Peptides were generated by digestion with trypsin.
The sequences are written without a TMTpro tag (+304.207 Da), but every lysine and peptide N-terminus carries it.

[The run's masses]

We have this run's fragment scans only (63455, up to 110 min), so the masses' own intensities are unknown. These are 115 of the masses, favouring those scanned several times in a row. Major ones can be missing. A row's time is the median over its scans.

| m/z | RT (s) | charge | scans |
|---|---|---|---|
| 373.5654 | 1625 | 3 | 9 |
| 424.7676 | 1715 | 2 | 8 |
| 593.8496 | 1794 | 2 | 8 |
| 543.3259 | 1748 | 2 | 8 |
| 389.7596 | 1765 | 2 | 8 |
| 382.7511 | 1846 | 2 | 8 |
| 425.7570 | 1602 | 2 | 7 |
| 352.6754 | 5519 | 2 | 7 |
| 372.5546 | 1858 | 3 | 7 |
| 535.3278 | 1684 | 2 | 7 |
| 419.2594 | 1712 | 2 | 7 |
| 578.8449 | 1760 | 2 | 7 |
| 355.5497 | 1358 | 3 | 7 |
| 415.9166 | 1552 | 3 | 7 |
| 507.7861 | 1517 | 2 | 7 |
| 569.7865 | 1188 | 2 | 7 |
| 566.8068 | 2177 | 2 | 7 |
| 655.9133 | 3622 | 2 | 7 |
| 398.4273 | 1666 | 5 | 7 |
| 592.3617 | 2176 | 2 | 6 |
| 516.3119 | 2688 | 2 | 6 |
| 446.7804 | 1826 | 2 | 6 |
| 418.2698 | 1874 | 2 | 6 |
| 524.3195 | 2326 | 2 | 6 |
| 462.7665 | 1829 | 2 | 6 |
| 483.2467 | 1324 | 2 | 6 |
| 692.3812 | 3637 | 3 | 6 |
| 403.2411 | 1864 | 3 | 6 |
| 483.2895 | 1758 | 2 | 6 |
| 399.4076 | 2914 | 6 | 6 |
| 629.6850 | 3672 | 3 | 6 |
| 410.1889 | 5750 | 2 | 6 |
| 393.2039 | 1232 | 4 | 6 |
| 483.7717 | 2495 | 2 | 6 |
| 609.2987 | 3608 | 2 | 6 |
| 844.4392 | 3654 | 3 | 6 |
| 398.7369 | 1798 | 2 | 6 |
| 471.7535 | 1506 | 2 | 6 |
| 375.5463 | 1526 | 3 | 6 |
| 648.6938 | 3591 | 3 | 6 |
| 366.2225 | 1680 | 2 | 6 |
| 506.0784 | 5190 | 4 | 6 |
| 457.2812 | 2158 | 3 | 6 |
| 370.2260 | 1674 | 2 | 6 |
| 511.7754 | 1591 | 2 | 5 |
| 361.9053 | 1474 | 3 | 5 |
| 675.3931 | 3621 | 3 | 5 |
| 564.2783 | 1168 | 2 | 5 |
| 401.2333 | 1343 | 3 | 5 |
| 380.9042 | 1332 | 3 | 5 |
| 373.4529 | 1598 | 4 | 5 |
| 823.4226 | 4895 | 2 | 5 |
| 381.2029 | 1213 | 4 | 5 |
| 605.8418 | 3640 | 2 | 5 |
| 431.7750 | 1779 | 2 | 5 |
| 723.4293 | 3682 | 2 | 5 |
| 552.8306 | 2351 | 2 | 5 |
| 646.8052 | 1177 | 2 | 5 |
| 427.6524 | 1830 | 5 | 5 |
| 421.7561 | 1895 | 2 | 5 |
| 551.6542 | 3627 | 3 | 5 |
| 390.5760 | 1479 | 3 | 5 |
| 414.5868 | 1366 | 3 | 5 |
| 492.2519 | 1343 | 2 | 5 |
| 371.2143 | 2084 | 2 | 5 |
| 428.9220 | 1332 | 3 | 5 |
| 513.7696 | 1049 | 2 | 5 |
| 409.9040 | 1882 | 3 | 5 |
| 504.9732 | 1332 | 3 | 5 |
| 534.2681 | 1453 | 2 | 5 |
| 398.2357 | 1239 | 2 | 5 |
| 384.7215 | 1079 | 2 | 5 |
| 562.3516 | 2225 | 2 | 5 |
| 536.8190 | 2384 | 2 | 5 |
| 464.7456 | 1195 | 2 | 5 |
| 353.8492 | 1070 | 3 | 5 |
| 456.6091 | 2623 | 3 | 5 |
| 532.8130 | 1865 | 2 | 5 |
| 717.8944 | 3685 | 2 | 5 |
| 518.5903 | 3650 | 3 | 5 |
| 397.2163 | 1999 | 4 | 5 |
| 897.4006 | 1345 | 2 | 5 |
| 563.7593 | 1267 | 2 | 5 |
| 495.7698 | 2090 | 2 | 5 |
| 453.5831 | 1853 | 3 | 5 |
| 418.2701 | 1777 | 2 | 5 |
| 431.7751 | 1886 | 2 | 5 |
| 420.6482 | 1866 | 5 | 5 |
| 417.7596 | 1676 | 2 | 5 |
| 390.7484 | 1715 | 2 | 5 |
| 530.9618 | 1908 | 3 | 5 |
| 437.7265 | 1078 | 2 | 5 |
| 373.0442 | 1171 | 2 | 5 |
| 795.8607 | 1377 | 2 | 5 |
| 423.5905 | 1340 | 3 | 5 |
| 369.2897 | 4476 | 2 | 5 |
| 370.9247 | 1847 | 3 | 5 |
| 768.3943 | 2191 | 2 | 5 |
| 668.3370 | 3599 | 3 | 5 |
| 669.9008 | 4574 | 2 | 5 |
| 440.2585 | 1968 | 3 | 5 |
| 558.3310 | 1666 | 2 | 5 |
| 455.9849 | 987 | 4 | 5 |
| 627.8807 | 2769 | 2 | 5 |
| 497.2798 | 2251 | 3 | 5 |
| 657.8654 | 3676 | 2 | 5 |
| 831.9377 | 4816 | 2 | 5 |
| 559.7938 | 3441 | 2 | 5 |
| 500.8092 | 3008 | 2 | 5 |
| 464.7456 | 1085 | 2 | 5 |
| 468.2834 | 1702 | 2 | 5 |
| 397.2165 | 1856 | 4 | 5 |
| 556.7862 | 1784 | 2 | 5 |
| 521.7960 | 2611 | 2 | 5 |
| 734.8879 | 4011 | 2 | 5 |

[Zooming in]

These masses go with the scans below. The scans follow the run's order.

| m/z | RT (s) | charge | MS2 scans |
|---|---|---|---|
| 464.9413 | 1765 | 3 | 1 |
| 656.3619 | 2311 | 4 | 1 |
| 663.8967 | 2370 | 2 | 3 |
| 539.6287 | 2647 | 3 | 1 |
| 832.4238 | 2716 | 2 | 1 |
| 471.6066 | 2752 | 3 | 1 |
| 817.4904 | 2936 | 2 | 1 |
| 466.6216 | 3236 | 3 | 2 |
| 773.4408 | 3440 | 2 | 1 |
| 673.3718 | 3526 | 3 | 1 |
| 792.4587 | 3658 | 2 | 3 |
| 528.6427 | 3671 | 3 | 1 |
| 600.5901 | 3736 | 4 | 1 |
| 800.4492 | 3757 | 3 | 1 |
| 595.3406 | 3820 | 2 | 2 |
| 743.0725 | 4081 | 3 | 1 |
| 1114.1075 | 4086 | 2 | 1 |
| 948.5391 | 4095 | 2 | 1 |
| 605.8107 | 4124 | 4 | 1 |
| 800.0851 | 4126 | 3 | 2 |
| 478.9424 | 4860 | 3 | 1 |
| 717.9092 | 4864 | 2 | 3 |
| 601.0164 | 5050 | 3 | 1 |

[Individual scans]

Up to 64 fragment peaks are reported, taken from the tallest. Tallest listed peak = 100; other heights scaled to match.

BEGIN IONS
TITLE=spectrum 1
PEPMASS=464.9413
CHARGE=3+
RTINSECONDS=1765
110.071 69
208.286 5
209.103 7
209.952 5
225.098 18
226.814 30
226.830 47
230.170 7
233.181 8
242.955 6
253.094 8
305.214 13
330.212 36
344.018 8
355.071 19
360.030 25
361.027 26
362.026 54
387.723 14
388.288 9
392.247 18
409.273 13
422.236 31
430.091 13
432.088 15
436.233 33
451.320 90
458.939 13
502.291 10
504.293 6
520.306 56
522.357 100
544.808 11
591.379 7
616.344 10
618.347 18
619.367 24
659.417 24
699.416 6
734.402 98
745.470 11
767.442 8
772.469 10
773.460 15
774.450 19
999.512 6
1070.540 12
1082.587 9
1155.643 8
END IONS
Call: SQVDHAK - 99%
Fragment ions: [(110.071, "imm(H)"), (209.103, "int HA"), (225.098, "int DH-CO"), (253.094, "int DH"), (305.214, "intact tag"), (330.212, "y3++"), (387.723, "y4++"), (392.247, "b1"), (436.233, "b5++"), (451.320, "y1"), (458.939, "precursor-H2O+++"), (502.291, "b2-H2O"), (520.306, "b2"), (522.357, "y2"), (591.379, "a3"), (619.367, "b3"), (659.417, "y3"), (734.402, "b4"), (774.450, "y4")]

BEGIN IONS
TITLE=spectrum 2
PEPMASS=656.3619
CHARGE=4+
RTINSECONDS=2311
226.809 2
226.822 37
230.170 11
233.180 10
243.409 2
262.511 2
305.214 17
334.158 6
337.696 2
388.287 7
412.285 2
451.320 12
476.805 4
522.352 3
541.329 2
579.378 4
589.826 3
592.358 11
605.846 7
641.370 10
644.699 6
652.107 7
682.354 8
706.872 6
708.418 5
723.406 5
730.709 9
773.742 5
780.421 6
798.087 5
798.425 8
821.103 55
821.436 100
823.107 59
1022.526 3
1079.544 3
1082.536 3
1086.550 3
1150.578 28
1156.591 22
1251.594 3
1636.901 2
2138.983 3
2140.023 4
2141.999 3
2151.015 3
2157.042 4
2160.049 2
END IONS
Call: NKTEEAYNAREEQK - 90%
Fragment ions: [(305.214, "intact tag"), (451.320, "y1"), (476.805, "b3++"), (541.329, "b4++"), (579.378, "y2"), (589.826, "y7++"), (605.846, "b5++"), (641.370, "b6++"), (652.107, "precursor-NH3++++"), (706.872, "y9++"), (708.418, "y3"), (1022.526, "b12++"), (1086.550, "b13++")]

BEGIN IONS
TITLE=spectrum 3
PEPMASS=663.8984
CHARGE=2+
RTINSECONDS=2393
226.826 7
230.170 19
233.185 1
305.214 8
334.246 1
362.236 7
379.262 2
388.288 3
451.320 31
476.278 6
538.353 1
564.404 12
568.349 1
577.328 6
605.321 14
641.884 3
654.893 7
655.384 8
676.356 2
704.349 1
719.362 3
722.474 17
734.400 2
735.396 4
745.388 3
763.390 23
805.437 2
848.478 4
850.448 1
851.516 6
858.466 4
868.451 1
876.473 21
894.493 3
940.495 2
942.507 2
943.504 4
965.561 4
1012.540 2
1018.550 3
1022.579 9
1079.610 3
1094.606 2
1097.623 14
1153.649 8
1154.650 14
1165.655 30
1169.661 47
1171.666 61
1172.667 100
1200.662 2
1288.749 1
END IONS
Call: GNEGTIK - 95%
Fragment ions: [(305.214, "intact tag"), (362.236, "b1"), (451.320, "y1"), (476.278, "b2"), (564.404, "y2"), (577.328, "a3"), (605.321, "b3"), (654.893, "precursor-H2O++"), (655.384, "precursor-NH3++"), (722.474, "y4"), (735.396, "a5"), (763.390, "b5"), (848.478, "a6"), (851.516, "y5"), (858.466, "b6-H2O"), (876.473, "b6"), (965.561, "y6")]

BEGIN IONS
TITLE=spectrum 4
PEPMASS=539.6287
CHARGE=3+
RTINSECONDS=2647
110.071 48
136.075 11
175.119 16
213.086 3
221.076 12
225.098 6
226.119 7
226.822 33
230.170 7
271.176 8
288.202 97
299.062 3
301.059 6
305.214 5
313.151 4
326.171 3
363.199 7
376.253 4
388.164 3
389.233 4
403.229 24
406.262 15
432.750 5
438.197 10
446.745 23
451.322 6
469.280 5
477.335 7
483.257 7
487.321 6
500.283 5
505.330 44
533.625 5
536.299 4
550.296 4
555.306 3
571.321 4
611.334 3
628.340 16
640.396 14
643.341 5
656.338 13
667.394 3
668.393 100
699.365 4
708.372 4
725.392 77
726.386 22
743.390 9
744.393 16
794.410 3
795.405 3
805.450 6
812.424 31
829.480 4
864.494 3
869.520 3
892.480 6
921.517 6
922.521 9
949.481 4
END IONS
Call: TVYHSPGAPDIR - 99%
Fragment ions: [(110.071, "imm(H)"), (136.075, "imm(Y)"), (175.119, "y1"), (213.086, "int PD"), (225.098, "int HS"), (226.119, "int PGA"), (271.176, "y2-NH3"), (288.202, "y2"), (305.214, "intact tag"), (313.151, "int SPGA"), (326.171, "int PDI"), (363.199, "y7++"), (388.164, "int YHS"), (403.229, "y3"), (406.262, "b1"), (438.197, "int PGAPD"), (446.745, "b5++"), (477.335, "a2"), (483.257, "y4-NH3"), (487.321, "b2-H2O"), (500.283, "y4"), (505.330, "b2"), (533.625, "precursor-H2O+++"), (550.296, "b8-H2O++"), (571.321, "y5"), (628.340, "y6"), (640.396, "a3"), (656.338, "b10-H2O++"), (668.393, "b3"), (708.372, "y7-NH3"), (725.392, "y7"), (794.410, "y8-H2O"), (795.405, "y8-NH3"), (805.450, "b4"), (812.424, "y8"), (864.494, "a5"), (892.480, "b5"), (949.481, "y9")]

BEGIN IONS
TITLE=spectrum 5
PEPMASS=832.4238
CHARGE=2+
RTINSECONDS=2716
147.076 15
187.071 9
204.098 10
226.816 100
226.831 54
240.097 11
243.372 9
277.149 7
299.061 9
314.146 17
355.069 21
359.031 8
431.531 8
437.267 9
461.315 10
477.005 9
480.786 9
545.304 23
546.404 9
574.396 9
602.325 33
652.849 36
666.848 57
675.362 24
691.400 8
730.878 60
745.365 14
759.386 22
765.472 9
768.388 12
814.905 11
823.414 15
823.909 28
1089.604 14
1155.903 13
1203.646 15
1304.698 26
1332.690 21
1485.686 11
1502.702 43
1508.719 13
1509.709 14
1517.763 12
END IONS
Call: RIPAMSENEQGQ - 98%
Fragment ions: [(147.076, "y1"), (187.071, "y2-NH3"), (204.098, "y2"), (314.146, "y3-H2O"), (461.315, "b1"), (480.786, "b6++"), (545.304, "b7++"), (546.404, "a2"), (574.396, "b2"), (602.325, "b8++"), (666.848, "b9++"), (730.878, "b10++"), (759.386, "b11++"), (823.414, "precursor-H2O++"), (823.909, "precursor-NH3++"), (1089.604, "b7"), (1203.646, "b8"), (1304.698, "a9"), (1332.690, "b9"), (1517.763, "b11")]

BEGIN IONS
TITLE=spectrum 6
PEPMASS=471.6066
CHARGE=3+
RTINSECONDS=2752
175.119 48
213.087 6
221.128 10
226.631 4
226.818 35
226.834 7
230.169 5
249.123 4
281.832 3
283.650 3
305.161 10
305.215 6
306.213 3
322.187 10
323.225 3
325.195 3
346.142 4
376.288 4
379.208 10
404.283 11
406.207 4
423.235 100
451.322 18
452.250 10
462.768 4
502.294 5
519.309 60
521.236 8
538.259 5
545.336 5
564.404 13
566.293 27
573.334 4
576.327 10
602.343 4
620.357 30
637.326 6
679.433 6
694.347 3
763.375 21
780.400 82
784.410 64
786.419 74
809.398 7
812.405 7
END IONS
Call: M[+15.9949]NAPDIK - 90%
Fragment ions: [(305.215, "intact tag"), (451.322, "y1"), (452.250, "b1"), (502.294, "b2-CH4SO"), (564.404, "y2"), (566.293, "b2"), (573.334, "b3-CH4SO"), (637.326, "b3"), (679.433, "y3")]

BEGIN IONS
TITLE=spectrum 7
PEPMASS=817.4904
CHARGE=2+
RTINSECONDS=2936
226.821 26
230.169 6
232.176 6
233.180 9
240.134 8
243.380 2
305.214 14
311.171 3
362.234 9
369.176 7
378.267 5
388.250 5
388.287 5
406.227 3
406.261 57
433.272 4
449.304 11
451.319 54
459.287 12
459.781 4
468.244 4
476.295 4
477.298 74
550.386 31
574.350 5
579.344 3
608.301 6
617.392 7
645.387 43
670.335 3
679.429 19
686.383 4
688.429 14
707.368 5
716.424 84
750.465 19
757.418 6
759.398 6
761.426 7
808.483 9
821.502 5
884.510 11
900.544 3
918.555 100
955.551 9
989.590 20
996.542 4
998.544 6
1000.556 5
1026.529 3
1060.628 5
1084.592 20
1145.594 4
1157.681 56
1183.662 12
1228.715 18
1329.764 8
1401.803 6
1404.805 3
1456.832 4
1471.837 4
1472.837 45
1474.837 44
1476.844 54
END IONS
Call: TAPAAPAAEVK - 99%
Fragment ions: [(240.134, "int APA"), (305.214, "intact tag"), (311.171, "int APAA"), (369.176, "int PAAE"), (378.267, "a1"), (406.261, "b1"), (449.304, "a2"), (451.319, "y1"), (459.287, "b2-H2O"), (459.781, "y6++"), (468.244, "int PAAEV"), (477.298, "b2"), (550.386, "y2"), (574.350, "b3"), (579.344, "y9++"), (617.392, "a4"), (645.387, "b4"), (679.429, "y3"), (688.429, "a5"), (716.424, "b5"), (750.465, "y4"), (808.483, "precursor-H2O++"), (821.502, "y5"), (884.510, "b7"), (900.544, "y6-H2O"), (918.555, "y6"), (955.551, "b8"), (989.590, "y7"), (1060.628, "y8"), (1084.592, "b9"), (1157.681, "y9"), (1183.662, "b10"), (1228.715, "y10")]

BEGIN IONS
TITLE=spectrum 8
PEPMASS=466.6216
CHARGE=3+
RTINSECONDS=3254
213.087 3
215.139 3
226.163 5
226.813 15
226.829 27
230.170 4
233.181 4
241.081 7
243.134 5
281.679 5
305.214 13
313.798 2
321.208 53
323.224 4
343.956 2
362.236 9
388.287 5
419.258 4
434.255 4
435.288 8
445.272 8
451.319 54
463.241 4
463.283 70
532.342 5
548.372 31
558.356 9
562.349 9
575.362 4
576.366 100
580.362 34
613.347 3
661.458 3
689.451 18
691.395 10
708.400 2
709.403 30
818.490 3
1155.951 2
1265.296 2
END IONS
Call: GTIIEEK - 98%
Fragment ions: [(215.139, "int TI"), (226.163, "y1++"), (243.134, "int IE"), (281.679, "y2-H2O++"), (305.214, "intact tag"), (362.236, "b1"), (435.288, "a2"), (445.272, "b2-H2O"), (451.319, "y1"), (463.283, "b2"), (548.372, "a3"), (558.356, "b3-H2O"), (562.349, "y2-H2O"), (576.366, "b3"), (580.362, "y2"), (661.458, "a4"), (689.451, "b4"), (691.395, "y3-H2O"), (709.403, "y3"), (818.490, "b5")]

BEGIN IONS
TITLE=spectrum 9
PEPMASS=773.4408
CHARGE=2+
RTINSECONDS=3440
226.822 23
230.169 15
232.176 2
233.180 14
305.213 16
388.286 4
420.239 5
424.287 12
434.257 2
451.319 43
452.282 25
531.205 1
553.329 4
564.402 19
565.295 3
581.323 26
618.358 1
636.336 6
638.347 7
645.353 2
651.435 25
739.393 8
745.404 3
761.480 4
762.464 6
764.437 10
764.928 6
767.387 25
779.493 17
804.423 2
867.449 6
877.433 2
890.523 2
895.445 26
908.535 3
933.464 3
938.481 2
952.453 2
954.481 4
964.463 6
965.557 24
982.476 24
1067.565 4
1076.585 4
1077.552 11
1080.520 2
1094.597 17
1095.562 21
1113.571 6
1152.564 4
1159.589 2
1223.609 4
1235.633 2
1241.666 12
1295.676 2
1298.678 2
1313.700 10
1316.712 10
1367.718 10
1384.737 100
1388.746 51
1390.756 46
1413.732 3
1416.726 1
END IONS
Call: FEGEQSLK - 99%
Fragment ions: [(305.213, "intact tag"), (424.287, "a1"), (451.319, "y1"), (452.282, "b1"), (553.329, "a2"), (564.402, "y2"), (581.323, "b2"), (638.347, "b3"), (651.435, "y3"), (739.393, "a4"), (761.480, "y4-H2O"), (762.464, "y4-NH3"), (764.437, "precursor-H2O++"), (764.928, "precursor-NH3++"), (767.387, "b4"), (779.493, "y4"), (867.449, "a5"), (877.433, "b5-H2O"), (890.523, "y5-H2O"), (895.445, "b5"), (908.535, "y5"), (954.481, "a6"), (964.463, "b6-H2O"), (965.557, "y6"), (982.476, "b6"), (1067.565, "a7"), (1076.585, "y7-H2O"), (1077.552, "b7-H2O"), (1094.597, "y7"), (1095.562, "b7")]

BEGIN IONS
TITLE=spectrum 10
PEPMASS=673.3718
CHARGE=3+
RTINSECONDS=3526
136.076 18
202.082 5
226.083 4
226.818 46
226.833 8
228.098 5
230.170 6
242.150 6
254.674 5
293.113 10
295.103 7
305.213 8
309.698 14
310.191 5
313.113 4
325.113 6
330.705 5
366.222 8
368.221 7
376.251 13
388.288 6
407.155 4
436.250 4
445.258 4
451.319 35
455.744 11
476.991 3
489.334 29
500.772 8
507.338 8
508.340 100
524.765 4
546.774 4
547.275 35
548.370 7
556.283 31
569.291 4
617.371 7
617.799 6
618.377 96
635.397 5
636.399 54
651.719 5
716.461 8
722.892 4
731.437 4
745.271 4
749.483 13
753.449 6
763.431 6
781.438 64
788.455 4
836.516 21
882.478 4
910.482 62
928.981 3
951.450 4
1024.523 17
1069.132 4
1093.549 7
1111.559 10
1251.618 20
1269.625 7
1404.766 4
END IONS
Call: ALEYENSASLQGK - 99%
Fragment ions: [(136.076, "imm(Y)"), (202.082, "int NS"), (242.150, "int LQ"), (254.674, "y2++"), (293.113, "int EY"), (305.213, "intact tag"), (310.191, "y3-NH3++"), (376.251, "b1"), (407.155, "int YEN"), (451.319, "y1"), (489.334, "b2"), (508.340, "y2"), (618.377, "b3"), (636.399, "y3"), (749.483, "y4"), (753.449, "a4"), (763.431, "b4-H2O"), (781.438, "b4"), (836.516, "y5"), (910.482, "b5"), (1024.523, "b6"), (1093.549, "b7-H2O"), (1111.559, "b7"), (1251.618, "b9-H2O"), (1269.625, "b9")]

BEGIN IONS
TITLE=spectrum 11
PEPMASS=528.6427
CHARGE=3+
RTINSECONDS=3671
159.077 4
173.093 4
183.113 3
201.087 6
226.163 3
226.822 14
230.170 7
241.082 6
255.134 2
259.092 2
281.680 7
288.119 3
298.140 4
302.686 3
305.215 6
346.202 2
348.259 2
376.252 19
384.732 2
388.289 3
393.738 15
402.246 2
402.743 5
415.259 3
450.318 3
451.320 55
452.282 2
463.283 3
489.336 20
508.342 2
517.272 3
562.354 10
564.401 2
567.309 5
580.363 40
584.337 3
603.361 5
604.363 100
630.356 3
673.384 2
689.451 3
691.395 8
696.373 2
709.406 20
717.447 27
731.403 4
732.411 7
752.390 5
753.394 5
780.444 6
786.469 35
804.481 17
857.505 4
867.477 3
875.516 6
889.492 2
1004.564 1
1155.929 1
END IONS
Call: ALDLSAEEK - 99%
Fragment ions: [(159.077, "int SA"), (173.093, "int AE-CO"), (201.087, "int AE"), (226.163, "y1++"), (241.082, "int EE-H2O"), (259.092, "int EE"), (281.680, "y2-H2O++"), (288.119, "int SAE"), (305.215, "intact tag"), (346.202, "y3-H2O++"), (348.259, "a1"), (376.252, "b1"), (451.320, "y1"), (489.336, "b2"), (562.354, "y2-H2O"), (580.363, "y2"), (604.363, "b3"), (689.451, "a4"), (691.395, "y3-H2O"), (709.406, "y3"), (717.447, "b4"), (780.444, "y4"), (786.469, "b5-H2O"), (804.481, "b5"), (857.505, "b6-H2O"), (867.477, "y5"), (875.516, "b6"), (1004.564, "b7")]
Further peaks fit a co-eluting peptide: FDQGVTIDQVR, 3+, precursor 527.96. Ions: y3 402.246, y4 517.272, b2 567.309, y5 630.356, y6 731.403, b4 752.390

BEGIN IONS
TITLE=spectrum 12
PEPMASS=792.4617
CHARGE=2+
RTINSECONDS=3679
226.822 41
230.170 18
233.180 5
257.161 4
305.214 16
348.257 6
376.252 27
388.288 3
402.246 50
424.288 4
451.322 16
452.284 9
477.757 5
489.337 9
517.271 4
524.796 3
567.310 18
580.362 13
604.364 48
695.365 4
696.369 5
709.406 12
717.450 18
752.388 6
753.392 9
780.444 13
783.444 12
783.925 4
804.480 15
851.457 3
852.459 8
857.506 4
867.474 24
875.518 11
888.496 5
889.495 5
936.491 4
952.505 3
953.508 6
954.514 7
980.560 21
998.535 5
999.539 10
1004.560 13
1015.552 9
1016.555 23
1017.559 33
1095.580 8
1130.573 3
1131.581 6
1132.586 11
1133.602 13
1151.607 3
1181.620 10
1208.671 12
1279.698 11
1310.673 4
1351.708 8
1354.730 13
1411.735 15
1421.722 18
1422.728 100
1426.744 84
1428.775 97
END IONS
Same neutral mass as scan 11, in a different charge state and at about the same time. The peaks in common include scan 11's b5, b6, b7, y1, y2, y3, y4 and y5.
Call: ALDLSAEEK - 99%
Fragment ions: [(305.214, "intact tag"), (348.257, "a1"), (376.252, "b1"), (451.322, "y1"), (489.337, "b2"), (580.362, "y2"), (604.364, "b3"), (709.406, "y3"), (717.450, "b4"), (780.444, "y4"), (804.480, "b5"), (857.506, "b6-H2O"), (867.474, "y5"), (875.518, "b6"), (980.560, "y6"), (1004.560, "b7"), (1095.580, "y7"), (1133.602, "b8"), (1208.671, "y8")]
Further peaks fit a co-eluting peptide: FDQGVTIDQVR, 2+, precursor 791.43. Ions: y3 402.246, y4 517.271, b2 567.310, b3 695.365, b4 752.388, b5 851.457, b6 952.505, y9 1015.552

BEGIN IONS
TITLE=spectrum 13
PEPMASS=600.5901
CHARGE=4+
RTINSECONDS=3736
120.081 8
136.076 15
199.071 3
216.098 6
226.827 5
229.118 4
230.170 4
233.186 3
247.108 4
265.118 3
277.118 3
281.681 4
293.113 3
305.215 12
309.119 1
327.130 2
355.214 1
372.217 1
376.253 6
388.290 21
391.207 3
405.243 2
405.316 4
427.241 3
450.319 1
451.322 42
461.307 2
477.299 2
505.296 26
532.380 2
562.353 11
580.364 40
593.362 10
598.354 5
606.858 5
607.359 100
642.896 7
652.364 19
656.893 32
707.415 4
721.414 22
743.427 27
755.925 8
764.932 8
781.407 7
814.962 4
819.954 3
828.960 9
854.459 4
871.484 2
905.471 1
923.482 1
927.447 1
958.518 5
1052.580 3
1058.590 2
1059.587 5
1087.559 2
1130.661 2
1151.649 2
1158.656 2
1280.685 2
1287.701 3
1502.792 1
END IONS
Call: AEFEKVESQYEK - 90%
Fragment ions: [(120.081, "imm(F)"), (136.076, "imm(Y)"), (216.098, "int SQ"), (229.118, "int VE"), (265.118, "int YE-CO"), (277.118, "int EF"), (281.681, "y2-H2O++"), (293.113, "int YE"), (305.215, "intact tag"), (372.217, "y3++"), (376.253, "b1"), (427.241, "y4-H2O++"), (451.322, "y1"), (477.299, "a2"), (505.296, "b2"), (532.380, "int KV"), (562.353, "y2-H2O"), (580.364, "y2"), (598.354, "b5-H2O++"), (607.359, "b5++"), (652.364, "b3"), (656.893, "b6++"), (721.414, "b7++"), (743.427, "y3"), (755.925, "b8-H2O++"), (764.932, "b8++"), (781.407, "b4"), (819.954, "b9-H2O++"), (828.960, "b9++"), (854.459, "y4-NH3"), (871.484, "y4"), (958.518, "y5"), (1087.559, "y6")]

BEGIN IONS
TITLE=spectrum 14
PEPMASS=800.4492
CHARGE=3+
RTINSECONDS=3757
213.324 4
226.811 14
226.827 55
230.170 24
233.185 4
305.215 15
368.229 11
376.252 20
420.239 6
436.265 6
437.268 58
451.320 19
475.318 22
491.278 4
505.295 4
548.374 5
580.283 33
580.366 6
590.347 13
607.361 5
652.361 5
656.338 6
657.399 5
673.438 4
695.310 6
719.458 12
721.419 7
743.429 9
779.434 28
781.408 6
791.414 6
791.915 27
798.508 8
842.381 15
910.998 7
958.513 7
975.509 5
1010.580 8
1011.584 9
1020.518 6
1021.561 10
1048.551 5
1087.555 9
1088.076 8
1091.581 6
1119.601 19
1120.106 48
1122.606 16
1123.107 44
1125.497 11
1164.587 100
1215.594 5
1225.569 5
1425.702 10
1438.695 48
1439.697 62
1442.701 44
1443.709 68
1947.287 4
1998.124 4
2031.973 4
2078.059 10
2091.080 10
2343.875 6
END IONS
The same neutral mass as scan 13, in a different charge state and at about the same time. The peaks in common include scan 13's b4, b5++, b7++, y1, y2, y3, y5 and y6.
Call: AEFEKVESQYEK - 90%
Fragment ions: [(305.215, "intact tag"), (376.252, "b1"), (451.320, "y1"), (505.295, "b2"), (580.366, "y2"), (607.361, "b5++"), (652.361, "b3"), (721.419, "b7++"), (743.429, "y3"), (781.408, "b4"), (958.513, "y5"), (1087.555, "y6")]

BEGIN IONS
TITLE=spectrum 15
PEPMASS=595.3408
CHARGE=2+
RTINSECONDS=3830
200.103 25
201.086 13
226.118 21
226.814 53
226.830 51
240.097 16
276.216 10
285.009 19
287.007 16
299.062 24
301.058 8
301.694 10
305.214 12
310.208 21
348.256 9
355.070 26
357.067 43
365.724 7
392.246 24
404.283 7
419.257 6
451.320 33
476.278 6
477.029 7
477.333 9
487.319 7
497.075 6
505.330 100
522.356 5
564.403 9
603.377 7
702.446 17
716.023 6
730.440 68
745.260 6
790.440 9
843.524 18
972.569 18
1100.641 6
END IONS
Call: SLPQLEQA - 99%
Fragment ions: [(200.103, "y2-H2O"), (201.086, "y2-NH3"), (305.214, "intact tag"), (392.246, "b1"), (477.333, "a2"), (487.319, "b2-H2O"), (505.330, "b2"), (702.446, "a4"), (730.440, "b4"), (843.524, "b5"), (972.569, "b6")]

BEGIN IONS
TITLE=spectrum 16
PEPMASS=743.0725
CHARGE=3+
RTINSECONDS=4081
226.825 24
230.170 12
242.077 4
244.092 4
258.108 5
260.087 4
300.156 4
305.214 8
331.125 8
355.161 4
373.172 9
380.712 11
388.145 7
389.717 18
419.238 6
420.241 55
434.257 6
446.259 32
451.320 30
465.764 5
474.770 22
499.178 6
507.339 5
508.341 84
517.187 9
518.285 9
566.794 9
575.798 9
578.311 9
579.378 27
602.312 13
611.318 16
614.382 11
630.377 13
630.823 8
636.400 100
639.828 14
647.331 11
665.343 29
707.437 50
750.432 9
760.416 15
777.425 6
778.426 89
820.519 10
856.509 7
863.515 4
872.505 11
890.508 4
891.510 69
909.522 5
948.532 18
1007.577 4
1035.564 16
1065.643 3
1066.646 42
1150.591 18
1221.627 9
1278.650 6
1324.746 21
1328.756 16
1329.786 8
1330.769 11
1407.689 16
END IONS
Call: EGSSLLGSDAGELAGAGK - 99%
Fragment ions: [(242.077, "int GSD-H2O"), (244.092, "int DAG"), (258.108, "int AGE"), (260.087, "int GSD"), (300.156, "int GEL"), (305.214, "intact tag"), (331.125, "int GSDA"), (373.172, "int LGSD"), (434.257, "b1"), (451.320, "y1"), (508.341, "y2"), (578.311, "b3"), (579.378, "y3"), (636.400, "y4"), (647.331, "b4-H2O"), (665.343, "b4"), (707.437, "y5"), (750.432, "a5"), (760.416, "b5-H2O"), (778.426, "b5"), (820.519, "y6"), (863.515, "a6"), (891.510, "b6"), (948.532, "b7"), (1035.564, "b8"), (1150.591, "b9"), (1221.627, "b10"), (1278.650, "b11"), (1407.689, "b12")]

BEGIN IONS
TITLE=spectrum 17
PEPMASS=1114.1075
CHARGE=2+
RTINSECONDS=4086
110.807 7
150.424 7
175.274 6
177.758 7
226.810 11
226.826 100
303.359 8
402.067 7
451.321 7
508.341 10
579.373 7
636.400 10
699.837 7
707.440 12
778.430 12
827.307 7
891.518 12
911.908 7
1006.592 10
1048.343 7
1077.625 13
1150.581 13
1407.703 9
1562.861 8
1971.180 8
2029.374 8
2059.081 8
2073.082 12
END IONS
Same neutral mass as scan 16, in a different charge state and at about the same time. The peaks in common include that scan's b6, b9, b12, y1, y2, y3, y4 and y5.
Call: EGSSLLGSDAGELAGAGK - 99%
Fragment ions: [(451.321, "y1"), (508.341, "y2"), (579.373, "y3"), (636.400, "y4"), (707.440, "y5"), (778.430, "b5"), (891.518, "b6"), (1006.592, "y8"), (1077.625, "y9"), (1150.581, "b9"), (1407.703, "b12"), (1562.861, "y14")]

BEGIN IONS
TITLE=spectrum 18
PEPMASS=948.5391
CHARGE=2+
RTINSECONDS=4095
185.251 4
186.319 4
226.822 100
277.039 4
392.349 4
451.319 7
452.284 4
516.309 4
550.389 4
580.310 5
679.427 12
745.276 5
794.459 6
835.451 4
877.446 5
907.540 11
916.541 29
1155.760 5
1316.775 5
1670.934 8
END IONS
Call: M[+15.9949]QPQAIIDEVK - 99%
Fragment ions: [(451.319, "y1"), (516.309, "b2-CH4SO"), (550.389, "y2"), (580.310, "b2"), (679.427, "y3"), (794.459, "y4"), (907.540, "y5"), (916.541, "precursor-CH4SO++"), (1316.775, "y9")]

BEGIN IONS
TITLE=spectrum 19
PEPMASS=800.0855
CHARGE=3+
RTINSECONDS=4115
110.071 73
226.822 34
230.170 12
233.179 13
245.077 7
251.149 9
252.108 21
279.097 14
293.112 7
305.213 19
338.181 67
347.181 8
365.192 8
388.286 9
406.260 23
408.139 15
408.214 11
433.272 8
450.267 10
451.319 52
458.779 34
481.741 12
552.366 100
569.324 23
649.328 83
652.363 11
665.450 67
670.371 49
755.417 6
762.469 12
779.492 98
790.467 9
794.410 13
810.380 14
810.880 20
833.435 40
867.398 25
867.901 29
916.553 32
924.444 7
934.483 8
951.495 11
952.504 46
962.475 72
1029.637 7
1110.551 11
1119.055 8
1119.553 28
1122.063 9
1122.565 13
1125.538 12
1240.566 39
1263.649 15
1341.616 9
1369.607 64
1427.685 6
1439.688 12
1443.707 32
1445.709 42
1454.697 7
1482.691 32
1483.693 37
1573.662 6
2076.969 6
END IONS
Call: TYTYEYDELHNLTK - 99%
Fragment ions: [(110.071, "imm(H)"), (245.077, "int DE"), (251.149, "int LH"), (252.108, "int HN"), (279.097, "int YD"), (293.112, "int YE"), (305.213, "intact tag"), (365.192, "int LHN"), (406.260, "b1"), (408.139, "int EYD"), (450.267, "y5-NH3++"), (451.319, "y1"), (458.779, "y5++"), (552.366, "y2"), (569.324, "b2"), (652.363, "b3-H2O"), (665.450, "y3"), (670.371, "b3"), (762.469, "y4-NH3"), (779.492, "y4"), (794.410, "precursor-NH3+++"), (810.380, "b10++"), (810.880, "b10++ isotope"), (833.435, "b4"), (867.398, "b11++"), (867.901, "b11++ isotope"), (916.553, "y5"), (934.483, "a5"), (962.475, "b5"), (1029.637, "y6"), (1125.538, "b6"), (1240.566, "b7"), (1341.616, "a8"), (1369.607, "b8"), (1454.697, "a9"), (1482.691, "b9"), (1483.693, "b9 isotope")]

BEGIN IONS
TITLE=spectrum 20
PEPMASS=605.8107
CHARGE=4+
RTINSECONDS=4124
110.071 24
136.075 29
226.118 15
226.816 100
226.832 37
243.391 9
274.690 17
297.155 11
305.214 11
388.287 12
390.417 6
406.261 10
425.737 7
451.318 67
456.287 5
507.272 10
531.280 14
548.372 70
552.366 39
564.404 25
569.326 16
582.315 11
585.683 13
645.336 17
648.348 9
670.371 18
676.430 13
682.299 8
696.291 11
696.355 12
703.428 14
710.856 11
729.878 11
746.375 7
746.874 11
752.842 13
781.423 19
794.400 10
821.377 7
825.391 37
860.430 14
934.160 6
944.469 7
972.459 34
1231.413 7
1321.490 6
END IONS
Relative to scan 19, the neutral mass is about 21.98 Da heavier. The peaks in common include scan 19's b1, b2, b3, y1 and y2. Shifted by that mass, divided by the ion's charge: scan 19's b10++ to 821.377.
Call: TYTYEYDELHNLTK, carrying a sodium ion in place of a proton (+21.982 Da) at an undetermined site - 90%
Fragment ions: [(110.071, "imm(H)"), (136.075, "imm(Y)"), (305.214, "intact tag"), (406.261, "b1"), (451.318, "y1"), (552.366, "y2"), (569.326, "b2"), (648.348, "y8++"), (670.371, "b3"), (729.878, "y9++"), (794.400, "y10++"), (821.377, "b10++"), (944.469, "b5-H2O")]

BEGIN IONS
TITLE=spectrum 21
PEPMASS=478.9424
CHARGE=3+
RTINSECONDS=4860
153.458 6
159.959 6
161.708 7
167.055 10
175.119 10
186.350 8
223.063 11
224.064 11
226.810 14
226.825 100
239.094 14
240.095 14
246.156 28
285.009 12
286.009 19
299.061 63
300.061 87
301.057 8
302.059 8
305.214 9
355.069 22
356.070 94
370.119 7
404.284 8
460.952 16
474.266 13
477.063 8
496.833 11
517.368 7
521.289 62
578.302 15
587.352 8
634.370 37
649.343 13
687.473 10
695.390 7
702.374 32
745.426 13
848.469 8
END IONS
Call: TDIVDLIDAR - 99%
Fragment ions: [(175.119, "y1"), (246.156, "y2"), (305.214, "intact tag"), (474.266, "y4"), (521.289, "b2"), (587.352, "y5"), (634.370, "b3"), (702.374, "y6"), (848.469, "b5")]

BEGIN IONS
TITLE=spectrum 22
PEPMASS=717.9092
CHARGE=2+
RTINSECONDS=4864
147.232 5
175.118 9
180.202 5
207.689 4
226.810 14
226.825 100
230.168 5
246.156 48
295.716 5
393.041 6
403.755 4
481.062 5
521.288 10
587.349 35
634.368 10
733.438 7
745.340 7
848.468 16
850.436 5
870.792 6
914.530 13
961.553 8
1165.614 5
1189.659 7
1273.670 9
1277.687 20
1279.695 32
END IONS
Same neutral mass as scan 21, at another charge and at about the same time. Shared peaks include that scan's b2, b3, b5, y1, y2 and y5.
Call: TDIVDLIDAR - 99%
Fragment ions: [(175.118, "y1"), (246.156, "y2"), (521.288, "b2"), (587.349, "y5"), (634.368, "b3"), (733.438, "b4"), (848.468, "b5"), (914.530, "y8"), (961.553, "b6"), (1189.659, "b8")]

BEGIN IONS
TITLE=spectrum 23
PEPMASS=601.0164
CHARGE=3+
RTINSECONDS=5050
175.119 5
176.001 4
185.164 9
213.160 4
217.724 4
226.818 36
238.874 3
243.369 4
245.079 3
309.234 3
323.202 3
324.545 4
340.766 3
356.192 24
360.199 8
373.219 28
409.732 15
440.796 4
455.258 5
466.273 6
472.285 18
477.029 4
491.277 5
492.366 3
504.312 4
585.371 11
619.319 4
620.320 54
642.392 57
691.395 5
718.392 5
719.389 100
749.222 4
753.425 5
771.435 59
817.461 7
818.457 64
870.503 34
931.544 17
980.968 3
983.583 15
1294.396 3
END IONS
Call: DAEVVLVEGLVPTR - 99%
Fragment ions: [(175.119, "y1"), (185.164, "int VL-CO"), (213.160, "int VL"), (356.192, "y3-NH3"), (373.219, "y3"), (455.258, "y4-NH3"), (472.285, "y4"), (491.277, "b2"), (585.371, "y5"), (620.320, "b3"), (642.392, "y6"), (691.395, "a4"), (719.389, "b4"), (753.425, "y7-H2O"), (771.435, "y7"), (818.457, "b5"), (870.503, "y8"), (931.544, "b6"), (983.583, "y9")]

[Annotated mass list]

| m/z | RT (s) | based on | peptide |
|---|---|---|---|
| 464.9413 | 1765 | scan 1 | SQVDHAK |
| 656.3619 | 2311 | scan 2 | NKTEEAYNAREEQK |
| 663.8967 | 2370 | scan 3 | GNEGTIK |
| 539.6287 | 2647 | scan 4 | TVYHSPGAPDIR |
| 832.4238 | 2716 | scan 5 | RIPAMSENEQGQ |
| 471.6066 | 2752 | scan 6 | M[+15.9949]NAPDIK |
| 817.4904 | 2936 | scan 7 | TAPAAPAAEVK |
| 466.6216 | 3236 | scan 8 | GTIIEEK |
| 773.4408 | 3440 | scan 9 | FEGEQSLK |
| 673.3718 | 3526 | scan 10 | ALEYENSASLQGK |
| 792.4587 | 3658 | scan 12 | ALDLSAEEK |
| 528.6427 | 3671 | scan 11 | ALDLSAEEK |
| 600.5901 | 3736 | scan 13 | AEFEKVESQYEK |
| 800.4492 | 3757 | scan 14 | AEFEKVESQYEK |
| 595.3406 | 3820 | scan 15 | SLPQLEQA |
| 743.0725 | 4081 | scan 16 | EGSSLLGSDAGELAGAGK |
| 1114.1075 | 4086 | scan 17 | EGSSLLGSDAGELAGAGK |
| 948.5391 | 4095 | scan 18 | M[+15.9949]QPQAIIDEVK |
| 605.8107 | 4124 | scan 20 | TYTYEYDELHNLTK, carrying a sodium ion in place of a proton (+21.982 Da) at an undetermined site |
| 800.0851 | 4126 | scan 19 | TYTYEYDELHNLTK |
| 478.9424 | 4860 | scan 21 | TDIVDLIDAR |
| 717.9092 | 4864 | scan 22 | TDIVDLIDAR |
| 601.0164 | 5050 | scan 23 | DAEVVLVEGLVPTR |